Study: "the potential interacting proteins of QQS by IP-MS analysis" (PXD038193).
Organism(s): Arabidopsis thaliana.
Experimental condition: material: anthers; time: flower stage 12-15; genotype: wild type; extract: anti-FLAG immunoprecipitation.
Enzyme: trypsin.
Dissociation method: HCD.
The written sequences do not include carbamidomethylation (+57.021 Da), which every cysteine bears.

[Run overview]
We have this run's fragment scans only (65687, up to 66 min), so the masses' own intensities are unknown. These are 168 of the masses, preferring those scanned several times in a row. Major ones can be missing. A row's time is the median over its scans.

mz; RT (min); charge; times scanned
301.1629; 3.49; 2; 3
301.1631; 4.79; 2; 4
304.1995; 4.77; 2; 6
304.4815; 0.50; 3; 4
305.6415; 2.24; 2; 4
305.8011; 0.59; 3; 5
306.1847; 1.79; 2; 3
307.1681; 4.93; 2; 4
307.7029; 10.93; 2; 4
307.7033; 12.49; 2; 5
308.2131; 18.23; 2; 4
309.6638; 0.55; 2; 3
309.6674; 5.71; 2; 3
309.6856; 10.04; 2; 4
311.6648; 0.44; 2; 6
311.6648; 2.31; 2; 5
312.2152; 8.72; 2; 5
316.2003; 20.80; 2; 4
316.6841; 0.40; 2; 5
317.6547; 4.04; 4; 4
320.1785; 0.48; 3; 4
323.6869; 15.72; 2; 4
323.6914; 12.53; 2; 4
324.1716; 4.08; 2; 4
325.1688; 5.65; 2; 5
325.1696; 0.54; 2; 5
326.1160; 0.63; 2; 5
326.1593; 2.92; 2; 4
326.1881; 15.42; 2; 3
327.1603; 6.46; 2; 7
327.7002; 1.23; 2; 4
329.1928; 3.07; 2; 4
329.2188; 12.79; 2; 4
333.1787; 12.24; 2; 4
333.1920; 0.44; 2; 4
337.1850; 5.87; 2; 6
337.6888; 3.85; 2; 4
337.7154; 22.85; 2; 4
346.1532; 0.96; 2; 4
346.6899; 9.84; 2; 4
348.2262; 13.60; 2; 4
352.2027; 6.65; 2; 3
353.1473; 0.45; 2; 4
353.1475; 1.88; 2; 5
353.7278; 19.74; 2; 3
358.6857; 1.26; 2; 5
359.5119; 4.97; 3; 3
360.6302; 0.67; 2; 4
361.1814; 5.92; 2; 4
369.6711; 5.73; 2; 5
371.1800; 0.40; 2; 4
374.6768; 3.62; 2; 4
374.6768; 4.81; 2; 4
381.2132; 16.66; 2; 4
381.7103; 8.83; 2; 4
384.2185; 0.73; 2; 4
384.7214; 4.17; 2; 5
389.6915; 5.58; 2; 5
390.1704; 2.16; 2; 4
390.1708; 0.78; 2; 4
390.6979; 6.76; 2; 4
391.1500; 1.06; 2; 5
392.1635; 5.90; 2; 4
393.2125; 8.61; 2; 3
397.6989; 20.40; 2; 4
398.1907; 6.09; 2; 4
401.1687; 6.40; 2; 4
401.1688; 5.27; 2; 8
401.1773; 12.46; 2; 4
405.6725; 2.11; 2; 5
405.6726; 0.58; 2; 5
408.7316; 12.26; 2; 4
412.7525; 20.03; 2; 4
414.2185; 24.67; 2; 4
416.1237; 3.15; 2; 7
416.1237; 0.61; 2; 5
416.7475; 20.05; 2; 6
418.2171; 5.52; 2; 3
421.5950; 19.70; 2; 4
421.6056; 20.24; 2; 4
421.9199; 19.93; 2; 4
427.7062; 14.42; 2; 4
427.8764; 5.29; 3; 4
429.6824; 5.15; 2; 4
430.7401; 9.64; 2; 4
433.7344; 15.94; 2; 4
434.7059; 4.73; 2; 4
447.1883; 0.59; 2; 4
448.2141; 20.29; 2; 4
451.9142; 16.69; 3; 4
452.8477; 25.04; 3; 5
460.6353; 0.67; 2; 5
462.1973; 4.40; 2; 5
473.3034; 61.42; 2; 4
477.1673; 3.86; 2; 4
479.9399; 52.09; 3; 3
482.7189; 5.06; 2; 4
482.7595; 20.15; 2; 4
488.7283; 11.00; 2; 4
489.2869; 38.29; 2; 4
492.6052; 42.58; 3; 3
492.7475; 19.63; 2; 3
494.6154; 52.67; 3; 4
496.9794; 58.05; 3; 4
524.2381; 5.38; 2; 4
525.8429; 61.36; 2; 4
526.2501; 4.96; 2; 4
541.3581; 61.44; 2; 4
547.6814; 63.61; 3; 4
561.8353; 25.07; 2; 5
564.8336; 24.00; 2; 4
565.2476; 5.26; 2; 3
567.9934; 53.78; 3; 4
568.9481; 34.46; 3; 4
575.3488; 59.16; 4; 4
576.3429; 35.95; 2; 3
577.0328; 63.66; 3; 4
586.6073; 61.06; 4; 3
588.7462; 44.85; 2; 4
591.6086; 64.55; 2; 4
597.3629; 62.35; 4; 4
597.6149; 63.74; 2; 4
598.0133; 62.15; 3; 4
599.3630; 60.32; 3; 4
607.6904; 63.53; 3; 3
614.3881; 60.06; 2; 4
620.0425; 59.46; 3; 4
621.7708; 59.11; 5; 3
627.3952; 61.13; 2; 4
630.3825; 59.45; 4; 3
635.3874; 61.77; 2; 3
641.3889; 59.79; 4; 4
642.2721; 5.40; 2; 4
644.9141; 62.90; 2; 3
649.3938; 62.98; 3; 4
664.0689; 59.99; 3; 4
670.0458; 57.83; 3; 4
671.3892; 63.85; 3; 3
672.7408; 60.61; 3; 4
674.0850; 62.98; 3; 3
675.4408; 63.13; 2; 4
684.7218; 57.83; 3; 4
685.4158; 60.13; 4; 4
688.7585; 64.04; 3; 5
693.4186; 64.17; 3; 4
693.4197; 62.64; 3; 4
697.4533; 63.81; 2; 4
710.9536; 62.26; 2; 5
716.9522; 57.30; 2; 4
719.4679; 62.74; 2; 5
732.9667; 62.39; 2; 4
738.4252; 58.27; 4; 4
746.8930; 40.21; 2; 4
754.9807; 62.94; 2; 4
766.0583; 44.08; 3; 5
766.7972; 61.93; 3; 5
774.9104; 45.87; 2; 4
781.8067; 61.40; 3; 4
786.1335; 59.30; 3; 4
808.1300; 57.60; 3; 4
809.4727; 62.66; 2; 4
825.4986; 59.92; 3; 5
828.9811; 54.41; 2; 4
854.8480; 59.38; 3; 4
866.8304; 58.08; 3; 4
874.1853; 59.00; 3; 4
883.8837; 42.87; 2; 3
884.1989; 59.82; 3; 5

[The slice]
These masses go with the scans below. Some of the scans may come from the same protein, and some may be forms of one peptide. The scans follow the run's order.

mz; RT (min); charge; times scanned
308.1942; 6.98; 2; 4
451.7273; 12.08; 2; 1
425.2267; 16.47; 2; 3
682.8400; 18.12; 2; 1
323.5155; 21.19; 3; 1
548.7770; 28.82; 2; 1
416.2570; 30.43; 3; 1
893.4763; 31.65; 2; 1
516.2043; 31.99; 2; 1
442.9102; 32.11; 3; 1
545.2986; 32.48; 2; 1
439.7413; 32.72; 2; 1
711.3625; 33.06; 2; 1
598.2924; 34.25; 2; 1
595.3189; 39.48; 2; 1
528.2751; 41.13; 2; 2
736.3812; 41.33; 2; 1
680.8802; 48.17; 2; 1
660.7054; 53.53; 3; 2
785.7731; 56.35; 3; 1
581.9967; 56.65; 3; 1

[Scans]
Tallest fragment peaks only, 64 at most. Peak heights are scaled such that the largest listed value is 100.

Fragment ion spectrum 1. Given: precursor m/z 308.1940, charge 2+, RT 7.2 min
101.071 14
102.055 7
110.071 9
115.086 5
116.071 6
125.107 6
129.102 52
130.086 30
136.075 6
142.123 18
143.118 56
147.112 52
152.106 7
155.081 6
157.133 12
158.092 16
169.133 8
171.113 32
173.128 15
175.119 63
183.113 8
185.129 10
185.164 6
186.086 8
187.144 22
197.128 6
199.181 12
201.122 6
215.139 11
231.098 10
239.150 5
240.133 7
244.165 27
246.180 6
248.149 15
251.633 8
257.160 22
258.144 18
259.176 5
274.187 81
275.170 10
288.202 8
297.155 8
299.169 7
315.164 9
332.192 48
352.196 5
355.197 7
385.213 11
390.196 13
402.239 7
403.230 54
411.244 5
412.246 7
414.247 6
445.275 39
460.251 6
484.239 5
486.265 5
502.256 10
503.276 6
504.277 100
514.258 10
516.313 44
Top candidate: unassigned

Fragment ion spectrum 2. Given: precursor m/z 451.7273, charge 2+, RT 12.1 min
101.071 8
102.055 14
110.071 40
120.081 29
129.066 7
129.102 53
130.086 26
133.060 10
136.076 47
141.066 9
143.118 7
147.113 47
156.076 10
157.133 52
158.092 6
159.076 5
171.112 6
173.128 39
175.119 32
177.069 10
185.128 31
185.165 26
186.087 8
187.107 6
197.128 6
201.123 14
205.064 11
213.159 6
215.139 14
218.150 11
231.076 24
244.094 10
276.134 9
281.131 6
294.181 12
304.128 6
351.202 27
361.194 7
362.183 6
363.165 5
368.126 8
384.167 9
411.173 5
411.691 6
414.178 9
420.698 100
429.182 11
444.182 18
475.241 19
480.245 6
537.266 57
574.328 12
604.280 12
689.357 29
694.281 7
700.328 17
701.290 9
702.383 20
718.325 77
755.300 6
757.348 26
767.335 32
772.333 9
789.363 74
Top candidate: IANENWR
Confidence in the match: very strong, 99%
Peak identities: E immonium at 102.06 | a2 at 157.13 | y1-NH3 at 158.09 | y1 at 175.12 | b2 at 185.13 | y2 at 361.19 | y3 at 475.24 | y4 at 604.28 | y5 at 718.33 | y6-NH3 at 772.33 | y6 at 789.36

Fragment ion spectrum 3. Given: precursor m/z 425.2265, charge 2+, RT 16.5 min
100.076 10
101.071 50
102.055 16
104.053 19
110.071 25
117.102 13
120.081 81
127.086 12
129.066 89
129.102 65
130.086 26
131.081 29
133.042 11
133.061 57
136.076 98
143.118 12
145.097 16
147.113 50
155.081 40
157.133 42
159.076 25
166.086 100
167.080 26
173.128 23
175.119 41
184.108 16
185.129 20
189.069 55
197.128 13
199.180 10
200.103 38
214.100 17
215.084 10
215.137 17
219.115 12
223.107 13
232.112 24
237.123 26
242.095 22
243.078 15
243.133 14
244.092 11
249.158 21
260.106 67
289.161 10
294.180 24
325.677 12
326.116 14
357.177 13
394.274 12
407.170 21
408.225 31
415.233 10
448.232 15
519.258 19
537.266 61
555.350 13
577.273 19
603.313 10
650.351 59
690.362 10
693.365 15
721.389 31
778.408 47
Top candidate: AGALENFK
Confidence in the match: very strong, 99%
Peak identities: a2 at 101.07 | E immonium at 102.06 | F immonium at 120.08 | b2 at 129.07 | y1-H2O at 129.10 | y1-NH3 at 130.09 | y1 at 147.11 | b3 at 200.10 | y2 at 294.18 | y5 2+ at 325.68 | int. LEN at 357.18 | y3 at 408.23 | y4-H2O at 519.26 | y4 at 537.27 | y5 at 650.35 | y6 at 721.39 | y7 at 778.41

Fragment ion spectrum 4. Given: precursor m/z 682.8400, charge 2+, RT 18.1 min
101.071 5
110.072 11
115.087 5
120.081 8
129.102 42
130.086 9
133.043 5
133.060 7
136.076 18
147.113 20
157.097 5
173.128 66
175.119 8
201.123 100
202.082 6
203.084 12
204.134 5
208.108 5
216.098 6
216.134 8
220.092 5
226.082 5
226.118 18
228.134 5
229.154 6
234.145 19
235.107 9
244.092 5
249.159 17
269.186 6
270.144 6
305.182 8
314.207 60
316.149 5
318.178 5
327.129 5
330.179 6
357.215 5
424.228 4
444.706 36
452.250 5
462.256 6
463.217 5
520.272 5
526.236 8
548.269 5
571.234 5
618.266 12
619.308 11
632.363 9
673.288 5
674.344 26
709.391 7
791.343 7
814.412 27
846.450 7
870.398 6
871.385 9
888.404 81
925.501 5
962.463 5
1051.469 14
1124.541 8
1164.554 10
Top candidate: TVLYPGDATENGK
Confidence in the match: very strong, 99%
Peak identities: y1-H2O at 129.10 | y1-NH3 at 130.09 | Y immonium at 136.08 | y1 at 147.11 | a2 at 173.13 | b2 at 201.12 | y2 at 204.13 | int. EN-CO at 216.10 | int. EN-H2O at 226.08 | int. EN at 244.09 | b3 at 314.21 | y3 at 318.18 | y9 2+ at 444.71 | y10 2+ at 526.24 | y5 at 548.27 | int. PGDATE at 571.23 | y6 at 619.31 | y8 at 791.34 | y9-H2O at 870.40 | y9-NH3 at 871.39 | y9 at 888.40 | y10 at 1051.47 | y11 at 1164.55

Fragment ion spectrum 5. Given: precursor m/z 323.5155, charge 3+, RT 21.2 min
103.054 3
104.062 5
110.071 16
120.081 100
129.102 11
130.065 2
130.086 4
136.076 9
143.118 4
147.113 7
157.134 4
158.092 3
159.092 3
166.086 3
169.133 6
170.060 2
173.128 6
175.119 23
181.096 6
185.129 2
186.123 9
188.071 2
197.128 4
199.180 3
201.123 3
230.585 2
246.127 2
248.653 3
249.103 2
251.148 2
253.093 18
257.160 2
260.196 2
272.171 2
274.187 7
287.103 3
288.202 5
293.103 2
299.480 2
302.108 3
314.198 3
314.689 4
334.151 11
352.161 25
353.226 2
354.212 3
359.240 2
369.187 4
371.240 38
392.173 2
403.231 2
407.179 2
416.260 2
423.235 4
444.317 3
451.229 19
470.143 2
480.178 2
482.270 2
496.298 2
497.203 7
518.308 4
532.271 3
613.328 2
Top candidate: HDVVFPVR
Confidence in the match: very strong, 99%
Peak identities: H immonium at 110.07 | F immonium at 120.08 | y1-NH3 at 158.09 | int. PV-CO at 169.13 | y1 at 175.12 | y3 2+ at 186.12 | int. PV at 197.13 | b2 at 253.09 | y2-NH3 at 257.16 | y2 at 274.19 | b3-H2O at 334.15 | b3 at 352.16 | y3-NH3 at 354.21 | y3 at 371.24 | a4 at 423.24 | b4 at 451.23 | y4 at 518.31

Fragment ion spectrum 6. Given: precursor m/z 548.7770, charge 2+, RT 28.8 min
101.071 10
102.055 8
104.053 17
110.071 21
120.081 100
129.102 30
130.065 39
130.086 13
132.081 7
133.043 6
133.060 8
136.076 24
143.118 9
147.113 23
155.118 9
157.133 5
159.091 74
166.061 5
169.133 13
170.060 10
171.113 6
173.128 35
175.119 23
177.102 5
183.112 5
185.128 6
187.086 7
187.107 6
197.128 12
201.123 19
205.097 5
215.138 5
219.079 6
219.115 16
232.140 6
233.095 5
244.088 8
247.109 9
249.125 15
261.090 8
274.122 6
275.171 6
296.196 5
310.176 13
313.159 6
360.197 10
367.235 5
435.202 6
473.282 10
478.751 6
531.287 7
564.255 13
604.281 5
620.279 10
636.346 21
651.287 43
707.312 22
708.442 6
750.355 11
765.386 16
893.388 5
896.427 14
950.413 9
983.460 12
Top candidate: LSMEYLQGR
Confidence in the match: very strong, 99%
Peak identities: Q immonium at 101.07 | E immonium at 102.06 | M immonium at 104.05 | Y immonium at 136.08 | a2 at 173.13 | y1 at 175.12 | b2-H2O at 183.11 | b2 at 201.12 | y2 at 232.14 | y3 at 360.20 | y4 at 473.28 | y5 at 636.35 | y6 at 765.39 | y7 at 896.43 | y8 at 983.46

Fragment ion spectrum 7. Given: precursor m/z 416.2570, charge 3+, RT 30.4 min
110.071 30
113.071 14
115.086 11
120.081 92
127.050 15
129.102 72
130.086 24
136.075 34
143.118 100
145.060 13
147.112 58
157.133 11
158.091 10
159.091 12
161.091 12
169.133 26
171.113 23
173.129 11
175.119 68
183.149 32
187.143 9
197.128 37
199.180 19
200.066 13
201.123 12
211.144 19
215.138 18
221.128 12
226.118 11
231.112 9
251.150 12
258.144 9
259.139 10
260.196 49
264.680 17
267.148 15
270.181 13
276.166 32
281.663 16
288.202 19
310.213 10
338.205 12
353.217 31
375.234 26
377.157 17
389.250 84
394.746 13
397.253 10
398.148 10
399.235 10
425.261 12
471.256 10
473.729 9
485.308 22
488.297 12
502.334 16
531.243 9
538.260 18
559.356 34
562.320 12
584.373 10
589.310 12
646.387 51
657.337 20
Top candidate: YKPVISGIITR
Confidence in the match: very strong, 99%
Peak identities: Y immonium at 136.08 | y1-NH3 at 158.09 | y1 at 175.12 | int. ISG at 258.14 | y2-NH3 at 259.14 | y2 at 276.17 | int. PVI at 310.21 | y3 at 389.25 | b4-NH3 at 471.26 | y4-NH3 at 485.31 | y4 at 502.33 | y5 at 559.36 | y6 at 646.39

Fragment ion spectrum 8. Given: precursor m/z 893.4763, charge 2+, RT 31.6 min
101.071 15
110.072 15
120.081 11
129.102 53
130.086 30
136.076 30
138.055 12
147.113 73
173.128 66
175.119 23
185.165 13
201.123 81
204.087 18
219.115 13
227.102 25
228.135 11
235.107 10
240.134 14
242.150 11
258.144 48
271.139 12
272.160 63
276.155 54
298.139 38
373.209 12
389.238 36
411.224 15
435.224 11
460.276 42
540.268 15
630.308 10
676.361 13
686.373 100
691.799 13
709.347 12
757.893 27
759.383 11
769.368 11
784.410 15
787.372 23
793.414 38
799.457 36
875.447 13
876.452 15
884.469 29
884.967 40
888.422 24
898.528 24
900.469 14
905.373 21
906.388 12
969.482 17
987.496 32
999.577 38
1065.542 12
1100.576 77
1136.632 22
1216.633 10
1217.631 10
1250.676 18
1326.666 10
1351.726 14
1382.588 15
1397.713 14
Top candidate: TVAYTNHTVLPEALEK
Confidence in the match: very strong, 99%
Peak identities: H immonium at 110.07 | y1-H2O at 129.10 | y1-NH3 at 130.09 | Y immonium at 136.08 | y1 at 147.11 | a2 at 173.13 | b2 at 201.12 | int. PE at 227.10 | int. AY at 235.11 | y2-H2O at 258.14 | b3 at 272.16 | y2 at 276.16 | int. PEA at 298.14 | y3 at 389.24 | int. LPEA at 411.22 | b4 at 435.22 | y4 at 460.28 | int. PEALE at 540.27 | y12 2+ at 676.36 | y6 at 686.37 | y13 2+ at 757.89 | a7 at 759.38 | b7-H2O at 769.37 | y14-H2O 2+ at 784.41 | b7 at 787.37 | y14 2+ at 793.41 | y7 at 799.46 | precursor-H2O 2+ at 884.47 | precursor-NH3 2+ at 884.97 | b8 at 888.42 | y8 at 898.53 | b9-H2O at 969.48 | b9 at 987.50 | y9 at 999.58 | b10 at 1100.58 | y10 at 1136.63 | y11 at 1250.68 | b12 at 1326.67 | y12 at 1351.73 | b13 at 1397.71

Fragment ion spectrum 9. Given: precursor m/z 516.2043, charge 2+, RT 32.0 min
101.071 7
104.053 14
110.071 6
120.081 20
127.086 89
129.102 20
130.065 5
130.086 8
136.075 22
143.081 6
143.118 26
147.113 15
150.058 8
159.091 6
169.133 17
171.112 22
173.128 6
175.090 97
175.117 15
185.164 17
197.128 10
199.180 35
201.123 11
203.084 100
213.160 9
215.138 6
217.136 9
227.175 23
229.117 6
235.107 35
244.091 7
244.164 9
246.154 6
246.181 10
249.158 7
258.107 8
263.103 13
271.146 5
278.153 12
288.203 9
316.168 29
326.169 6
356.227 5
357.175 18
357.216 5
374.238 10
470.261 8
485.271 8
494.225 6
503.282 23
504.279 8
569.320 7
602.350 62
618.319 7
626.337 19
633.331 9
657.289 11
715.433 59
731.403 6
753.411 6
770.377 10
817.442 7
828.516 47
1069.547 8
Top candidate: none found

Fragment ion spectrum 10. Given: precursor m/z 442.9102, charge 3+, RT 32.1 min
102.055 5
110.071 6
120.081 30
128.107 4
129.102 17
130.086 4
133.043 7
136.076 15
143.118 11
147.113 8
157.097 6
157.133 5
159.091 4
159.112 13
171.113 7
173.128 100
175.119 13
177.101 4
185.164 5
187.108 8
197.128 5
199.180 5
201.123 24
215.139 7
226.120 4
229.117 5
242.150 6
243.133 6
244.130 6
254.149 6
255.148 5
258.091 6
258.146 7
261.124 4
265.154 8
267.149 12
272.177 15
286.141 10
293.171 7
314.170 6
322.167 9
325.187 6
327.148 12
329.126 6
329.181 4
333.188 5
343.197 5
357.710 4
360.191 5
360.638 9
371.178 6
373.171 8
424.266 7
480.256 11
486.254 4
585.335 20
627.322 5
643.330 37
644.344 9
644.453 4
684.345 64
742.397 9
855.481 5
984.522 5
Top candidate: VSGVEIVPHFSR
Confidence in the match: very strong, 99%
Peak identities: E immonium at 102.06 | H immonium at 110.07 | F immonium at 120.08 | a2 at 159.11 | y1 at 175.12 | b2 at 187.11 | b3-H2O at 226.12 | b3 at 244.13 | int. GVE at 286.14 | y5 2+ at 322.17 | b4-H2O at 325.19 | b4 at 343.20 | int. SGVE at 373.17 | y5 at 643.33 | y6 at 742.40 | y7 at 855.48 | y8 at 984.52

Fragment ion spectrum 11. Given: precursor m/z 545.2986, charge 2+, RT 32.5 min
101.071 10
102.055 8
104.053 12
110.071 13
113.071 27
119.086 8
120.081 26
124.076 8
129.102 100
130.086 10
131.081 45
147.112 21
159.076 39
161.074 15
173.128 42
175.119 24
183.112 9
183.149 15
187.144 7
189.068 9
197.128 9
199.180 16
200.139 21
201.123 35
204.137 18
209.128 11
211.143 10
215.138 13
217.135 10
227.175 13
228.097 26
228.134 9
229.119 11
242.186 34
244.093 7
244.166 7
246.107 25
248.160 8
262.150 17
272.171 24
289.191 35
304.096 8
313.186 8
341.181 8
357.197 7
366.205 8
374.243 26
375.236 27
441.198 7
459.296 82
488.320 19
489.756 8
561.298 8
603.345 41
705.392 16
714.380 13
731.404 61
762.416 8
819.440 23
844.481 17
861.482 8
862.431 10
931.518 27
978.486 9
Top candidate: SASLQDIISR
Confidence in the match: very strong, 99%
Peak identities: Q immonium at 101.07 | a2 at 131.08 | b2 at 159.08 | y1 at 175.12 | b3-H2O at 228.10 | b3 at 246.11 | y2 at 262.15 | b4-H2O at 341.18 | y6-H2O 2+ at 357.20 | y6 2+ at 366.21 | y3 at 375.24 | y4 at 488.32 | y5 at 603.35 | y6-NH3 at 714.38 | y6 at 731.40 | y7 at 844.48 | y8 at 931.52

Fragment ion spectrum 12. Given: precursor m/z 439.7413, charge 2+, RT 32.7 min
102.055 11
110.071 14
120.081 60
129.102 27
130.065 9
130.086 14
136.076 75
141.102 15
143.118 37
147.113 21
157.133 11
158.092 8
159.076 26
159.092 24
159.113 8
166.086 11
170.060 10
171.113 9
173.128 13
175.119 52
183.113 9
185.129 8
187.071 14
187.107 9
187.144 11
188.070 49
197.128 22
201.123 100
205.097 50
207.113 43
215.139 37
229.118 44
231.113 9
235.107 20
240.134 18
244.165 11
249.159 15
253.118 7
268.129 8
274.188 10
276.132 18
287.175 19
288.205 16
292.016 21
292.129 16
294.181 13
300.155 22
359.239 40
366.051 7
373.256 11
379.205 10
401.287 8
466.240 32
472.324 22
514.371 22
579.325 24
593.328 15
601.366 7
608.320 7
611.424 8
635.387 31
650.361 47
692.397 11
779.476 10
Top candidate: DLALSGFR
Confidence in the match: very strong, 98%
Peak identities: F immonium at 120.08 | y1-NH3 at 158.09 | y1 at 175.12 | a2 at 201.12 | b2 at 229.12 | int. SGF at 292.13 | b3 at 300.16 | y3 at 379.21 | y4 at 466.24 | y5 at 579.33 | y6 at 650.36

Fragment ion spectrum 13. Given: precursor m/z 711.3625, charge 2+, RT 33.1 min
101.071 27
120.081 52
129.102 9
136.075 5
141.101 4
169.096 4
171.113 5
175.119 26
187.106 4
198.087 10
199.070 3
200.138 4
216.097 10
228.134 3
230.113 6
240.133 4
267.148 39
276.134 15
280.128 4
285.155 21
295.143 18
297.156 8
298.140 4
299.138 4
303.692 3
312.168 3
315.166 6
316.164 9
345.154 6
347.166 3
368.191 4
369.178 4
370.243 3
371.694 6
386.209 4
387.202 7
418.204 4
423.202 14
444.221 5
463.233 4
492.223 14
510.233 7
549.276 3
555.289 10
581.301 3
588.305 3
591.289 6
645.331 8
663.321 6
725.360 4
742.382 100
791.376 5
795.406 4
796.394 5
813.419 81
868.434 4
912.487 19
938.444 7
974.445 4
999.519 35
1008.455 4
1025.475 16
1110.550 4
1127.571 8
Top candidate: FFQSVAPGGLAGDR
Confidence in the match: very strong, 99%
Peak identities: Q immonium at 101.07 | F immonium at 120.08 | int. AP-CO at 141.10 | int. AP at 169.10 | int. VA at 171.11 | y1 at 175.12 | int. SV at 187.11 | int. QS-H2O at 198.09 | int. QS at 216.10 | int. GGL at 228.13 | a2 at 267.15 | int. FQ at 276.13 | b2 at 295.14 | int. QSV-H2O at 297.16 | int. QSV at 315.17 | y3 at 347.17 | y8 2+ at 371.69 | y4 at 418.20 | b3 at 423.20 | b4-H2O at 492.22 | b4 at 510.23 | y12-H2O 2+ at 555.29 | y6 at 588.31 | b5-H2O at 591.29 | y7 at 645.33 | y8-NH3 at 725.36 | y8 at 742.38 | y9-H2O at 795.41 | y9-NH3 at 796.39 | y9 at 813.42 | y10 at 912.49 | y11 at 999.52 | y12-NH3 at 1110.55 | y12 at 1127.57

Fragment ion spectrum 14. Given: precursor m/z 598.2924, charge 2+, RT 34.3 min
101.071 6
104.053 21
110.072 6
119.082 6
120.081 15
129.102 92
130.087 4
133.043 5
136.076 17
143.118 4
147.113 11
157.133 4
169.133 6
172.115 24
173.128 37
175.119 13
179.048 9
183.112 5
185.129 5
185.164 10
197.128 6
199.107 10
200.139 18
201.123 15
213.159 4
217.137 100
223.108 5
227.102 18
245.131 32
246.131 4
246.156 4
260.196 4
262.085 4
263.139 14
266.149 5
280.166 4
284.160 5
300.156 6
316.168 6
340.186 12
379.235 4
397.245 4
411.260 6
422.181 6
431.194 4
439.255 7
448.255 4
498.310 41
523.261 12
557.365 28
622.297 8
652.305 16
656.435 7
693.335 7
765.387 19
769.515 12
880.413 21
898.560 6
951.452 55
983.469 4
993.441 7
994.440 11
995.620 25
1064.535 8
Top candidate: MLADLENYAR
Confidence in the match: very strong, 99%
Peak identities: M immonium at 104.05 | Y immonium at 136.08 | y1 at 175.12 | a2 at 217.14 | b2 at 245.13 | y2 at 246.16 | int. LAD at 300.16 | b3 at 316.17 | b4 at 431.19 | y4 at 523.26 | y5 at 652.31 | y6 at 765.39 | y7 at 880.41 | y8 at 951.45 | y9 at 1064.54

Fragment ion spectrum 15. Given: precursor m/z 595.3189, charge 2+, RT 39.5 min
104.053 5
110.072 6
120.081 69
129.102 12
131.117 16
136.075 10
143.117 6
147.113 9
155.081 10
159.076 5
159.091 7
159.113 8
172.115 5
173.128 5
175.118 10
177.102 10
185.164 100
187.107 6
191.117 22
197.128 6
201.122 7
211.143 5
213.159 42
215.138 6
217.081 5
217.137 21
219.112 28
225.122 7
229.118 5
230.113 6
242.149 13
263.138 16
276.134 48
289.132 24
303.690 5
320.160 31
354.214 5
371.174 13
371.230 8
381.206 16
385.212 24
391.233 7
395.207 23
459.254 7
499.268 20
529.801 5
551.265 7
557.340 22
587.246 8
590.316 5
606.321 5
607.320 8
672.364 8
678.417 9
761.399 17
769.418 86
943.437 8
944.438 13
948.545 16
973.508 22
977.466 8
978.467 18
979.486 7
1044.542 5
Top candidate: VITDPLCKPF
Confidence in the match: moderate, 75%
Close rivals: something unlisted (very weak, 25%)
Peak identities: F immonium at 120.08 | a2 at 185.16 | b2 at 213.16 | y2 at 263.14 | int. PLC at 371.17 | y6 2+ at 381.21 | y3 at 391.23 | int. PLCK at 499.27 | y4 at 551.27 | y6 at 761.40 | y8 at 977.47

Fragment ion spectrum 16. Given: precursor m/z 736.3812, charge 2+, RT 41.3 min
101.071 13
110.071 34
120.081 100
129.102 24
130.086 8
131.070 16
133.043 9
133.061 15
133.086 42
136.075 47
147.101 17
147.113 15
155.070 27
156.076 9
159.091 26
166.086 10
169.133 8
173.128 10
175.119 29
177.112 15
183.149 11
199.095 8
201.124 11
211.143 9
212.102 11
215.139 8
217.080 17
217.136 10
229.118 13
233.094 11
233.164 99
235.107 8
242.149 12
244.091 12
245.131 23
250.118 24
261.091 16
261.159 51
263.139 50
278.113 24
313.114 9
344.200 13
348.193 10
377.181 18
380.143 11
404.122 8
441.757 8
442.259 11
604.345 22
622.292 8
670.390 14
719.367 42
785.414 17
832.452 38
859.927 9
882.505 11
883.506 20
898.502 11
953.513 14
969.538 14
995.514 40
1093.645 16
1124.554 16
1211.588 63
Top candidate: LFSEYLDNTTIR
Confidence in the match: strong, 90%
Peak identities: F immonium at 120.08 | Y immonium at 136.08 | y1 at 175.12 | int. LD-CO at 201.12 | int. TI at 215.14 | int. SE at 217.08 | int. LD at 229.12 | a2 at 233.16 | int. FS at 235.11 | b2 at 261.16 | b3 at 348.19 | int. SEY at 380.14 | y5 at 604.35 | y6 at 719.37 | y7 at 832.45 | y8 at 995.51 | y9 at 1124.55 | y10 at 1211.59

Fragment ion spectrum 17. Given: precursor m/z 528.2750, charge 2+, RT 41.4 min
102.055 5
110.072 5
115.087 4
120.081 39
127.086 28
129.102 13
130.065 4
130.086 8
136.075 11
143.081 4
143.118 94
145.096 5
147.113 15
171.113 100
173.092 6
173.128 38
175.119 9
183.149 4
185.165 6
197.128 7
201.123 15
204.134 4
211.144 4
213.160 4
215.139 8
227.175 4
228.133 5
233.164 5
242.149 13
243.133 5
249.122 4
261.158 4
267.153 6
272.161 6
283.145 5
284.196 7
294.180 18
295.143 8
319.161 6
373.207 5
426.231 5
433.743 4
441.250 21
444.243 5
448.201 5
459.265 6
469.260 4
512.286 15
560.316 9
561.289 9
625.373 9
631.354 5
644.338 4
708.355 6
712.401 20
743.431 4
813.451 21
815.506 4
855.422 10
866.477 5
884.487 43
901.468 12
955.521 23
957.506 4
Top candidate: SIFFIEDGK
Confidence in the match: very strong, 99%
Peak identities: E immonium at 102.06 | F immonium at 120.08 | y1-H2O at 129.10 | y1-NH3 at 130.09 | y1 at 147.11 | a2 at 173.13 | b2 at 201.12 | y2 at 204.13 | y3 at 319.16 | y4 at 448.20 | y5 at 561.29 | y6 at 708.36 | y7 at 855.42
Probably mixed in: VAATSLAFFK/2 at m/z 527.80, with b2 at 171.11 | b3 at 242.15 | y2 at 294.18 | y3 at 441.25 | y4 at 512.29 | y5 at 625.37 | y6 at 712.40 | y7 at 813.45 | y8 at 884.49 | y9 at 955.52

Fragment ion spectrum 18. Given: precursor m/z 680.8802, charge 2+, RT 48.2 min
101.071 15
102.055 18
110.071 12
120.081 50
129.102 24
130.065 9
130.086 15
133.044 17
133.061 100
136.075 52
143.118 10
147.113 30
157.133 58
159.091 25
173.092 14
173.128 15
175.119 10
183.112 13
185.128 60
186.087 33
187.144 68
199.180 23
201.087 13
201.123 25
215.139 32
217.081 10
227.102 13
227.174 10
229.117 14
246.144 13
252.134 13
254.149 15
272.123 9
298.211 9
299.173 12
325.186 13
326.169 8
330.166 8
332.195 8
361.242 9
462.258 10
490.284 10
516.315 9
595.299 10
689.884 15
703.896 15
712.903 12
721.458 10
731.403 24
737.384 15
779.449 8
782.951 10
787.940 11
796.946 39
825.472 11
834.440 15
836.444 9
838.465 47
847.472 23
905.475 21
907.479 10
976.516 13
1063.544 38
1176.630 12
Top candidate: AIISAACALETLK
Confidence in the match: very strong, 99%
Peak identities: E immonium at 102.06 | y1-H2O at 129.10 | y1-NH3 at 130.09 | C(cam) immonium at 133.04 | y1 at 147.11 | a2 at 157.13 | b2 at 185.13 | b3 at 298.21 | y3 at 361.24 | y4 at 490.28 | y7 at 834.44 | y8 at 905.48 | y9 at 976.52 | y10 at 1063.54 | y11 at 1176.63

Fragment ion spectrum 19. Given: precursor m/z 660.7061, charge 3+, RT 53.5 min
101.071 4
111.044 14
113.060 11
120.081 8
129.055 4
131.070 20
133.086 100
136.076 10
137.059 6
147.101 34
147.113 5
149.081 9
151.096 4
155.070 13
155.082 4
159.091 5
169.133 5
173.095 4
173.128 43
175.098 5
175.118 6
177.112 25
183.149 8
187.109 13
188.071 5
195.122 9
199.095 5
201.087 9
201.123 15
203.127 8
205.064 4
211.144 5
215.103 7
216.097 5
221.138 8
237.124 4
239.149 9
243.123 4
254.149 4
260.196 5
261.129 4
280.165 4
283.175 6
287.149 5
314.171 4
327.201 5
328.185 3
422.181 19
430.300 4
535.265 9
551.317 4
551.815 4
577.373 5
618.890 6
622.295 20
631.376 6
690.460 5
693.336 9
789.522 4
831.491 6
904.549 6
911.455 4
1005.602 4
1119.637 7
Top candidate: no confident match

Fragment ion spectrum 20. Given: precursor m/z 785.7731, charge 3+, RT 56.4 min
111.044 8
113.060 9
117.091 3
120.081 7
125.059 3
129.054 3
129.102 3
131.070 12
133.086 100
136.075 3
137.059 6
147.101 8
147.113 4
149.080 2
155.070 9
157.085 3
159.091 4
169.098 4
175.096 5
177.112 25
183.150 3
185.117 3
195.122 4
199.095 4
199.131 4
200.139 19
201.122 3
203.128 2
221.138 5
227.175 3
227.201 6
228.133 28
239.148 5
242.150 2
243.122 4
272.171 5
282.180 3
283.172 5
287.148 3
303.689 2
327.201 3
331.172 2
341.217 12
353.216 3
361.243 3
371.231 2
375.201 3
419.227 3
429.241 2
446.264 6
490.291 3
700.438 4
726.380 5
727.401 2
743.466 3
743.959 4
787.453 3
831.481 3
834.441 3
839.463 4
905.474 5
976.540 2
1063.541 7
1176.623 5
Against scan 18, this peptide measures about 994.55 Da heavier. Recurring here: scan 18's y1, y3, y4, y7, y8, y10 and y11.
Top candidate: NIIPAIASTNAIISAACALETLK
Confidence in the match: strong, 90%
Peak identities: y1-H2O at 129.10 | y1 at 147.11 | a2 at 200.14 | b2 at 228.13 | int. IPA at 282.18 | b3 at 341.22 | int. PAIA at 353.22 | y3 at 361.24 | y4 at 490.29 | y7 at 834.44 | y8 at 905.47 | y10 at 1063.54 | y11 at 1176.62

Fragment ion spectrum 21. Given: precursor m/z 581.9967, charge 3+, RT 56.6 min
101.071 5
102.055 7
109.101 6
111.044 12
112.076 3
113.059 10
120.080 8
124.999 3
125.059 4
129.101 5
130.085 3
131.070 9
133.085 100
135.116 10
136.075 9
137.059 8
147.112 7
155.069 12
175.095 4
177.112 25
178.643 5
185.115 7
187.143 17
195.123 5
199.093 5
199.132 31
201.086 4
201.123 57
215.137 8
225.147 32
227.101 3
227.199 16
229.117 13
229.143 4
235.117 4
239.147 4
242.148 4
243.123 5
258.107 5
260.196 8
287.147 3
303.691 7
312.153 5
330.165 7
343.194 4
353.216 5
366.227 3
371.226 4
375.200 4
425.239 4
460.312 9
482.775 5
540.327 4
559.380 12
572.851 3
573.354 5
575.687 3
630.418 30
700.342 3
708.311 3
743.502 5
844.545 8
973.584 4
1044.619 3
Top candidate: DITLQEAETIAVSILK
Confidence in the match: weak, 50%
Close rivals: DLTLQEAETIAVSILK (weak, 50%)
Peak identities (best match): Q immonium at 101.07 | E immonium at 102.06 | y1-H2O at 129.10 | y1-NH3 at 130.09 | y1 at 147.11 | y3 2+ at 187.14 | a2 at 201.12 | b2 at 229.12 | y2 at 260.20 | b3-H2O at 312.15 | b3 at 330.17 | int. TLQ at 343.19 | int. IAVS at 371.23 | b4-H2O at 425.24 | y4 at 460.31 | y5 at 559.38 | y6 at 630.42 | b6 at 700.34 | y7 at 743.50 | y8 at 844.55 | y9 at 973.58 | y10 at 1044.62

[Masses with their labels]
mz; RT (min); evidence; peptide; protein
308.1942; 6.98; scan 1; unlabelled; -
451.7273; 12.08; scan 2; IANENWR; RHD3
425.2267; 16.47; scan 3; AGALENFK; RHD3
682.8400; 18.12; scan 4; TVLYPGDATENGK; PHS2
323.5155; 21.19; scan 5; HDVVFPVR; PHS2
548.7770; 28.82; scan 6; LSMEYLQGR; PHS2
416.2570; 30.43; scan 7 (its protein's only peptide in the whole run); YKPVISGIITR; Uncharacterized protein (F4HXM8) (rests on one peptide)
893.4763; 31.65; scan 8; TVAYTNHTVLPEALEK; PHS2 (or a close relative)
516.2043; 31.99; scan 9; unlabelled; -
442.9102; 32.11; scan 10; VSGVEIVPHFSR; ECR1
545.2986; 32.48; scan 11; SASLQDIISR; PHS2
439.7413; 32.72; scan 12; DLALSGFR; ECR1
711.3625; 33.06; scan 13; FFQSVAPGGLAGDR; RHD3
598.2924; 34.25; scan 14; MLADLENYAR; RHD3
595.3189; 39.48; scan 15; VITDPLCKPF (uncertain); ATS1, if the peptide is right
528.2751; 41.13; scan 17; SIFFIEDGK; hypothetical protein (A0A7G2F7P3)
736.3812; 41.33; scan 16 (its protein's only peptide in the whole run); LFSEYLDNTTIR; ALDH3I1 (rests on one peptide)
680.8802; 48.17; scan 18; AIISAACALETLK; ECR1
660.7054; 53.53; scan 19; unlabelled; -
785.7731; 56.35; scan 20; NIIPAIASTNAIISAACALETLK; ECR1
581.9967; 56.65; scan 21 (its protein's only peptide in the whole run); DITLQEAETIAVSILK (I or L uncertain); PAE2 (rests on one peptide)

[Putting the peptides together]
- Scans 2, 3, 13 and 14: 4 peptides of Protein ROOT HAIR DEFECTIVE 3 (RHD3, P93042). These scans cover residues 236-249, 301-307, 376-383 and 516-525 of its 802 residues.
- Scans 4, 5, 6, 8 and 11: 5 peptides of Alpha-glucan phosphorylase 2, cytosolic (PHS2, Q9SD76). These scans cover residues 88-96, 197-204, 282-294, 306-315 and 373-388 of its 841 residues. 1 of the peptides could also come from a close relative.
- Scans 10, 12, 18 and 20: 4 peptides of NEDD8-activating enzyme E1 catalytic subunit (ECR1, O65041). These scans cover residues 64-71, 113-124 and 283-305 of its 454 residues.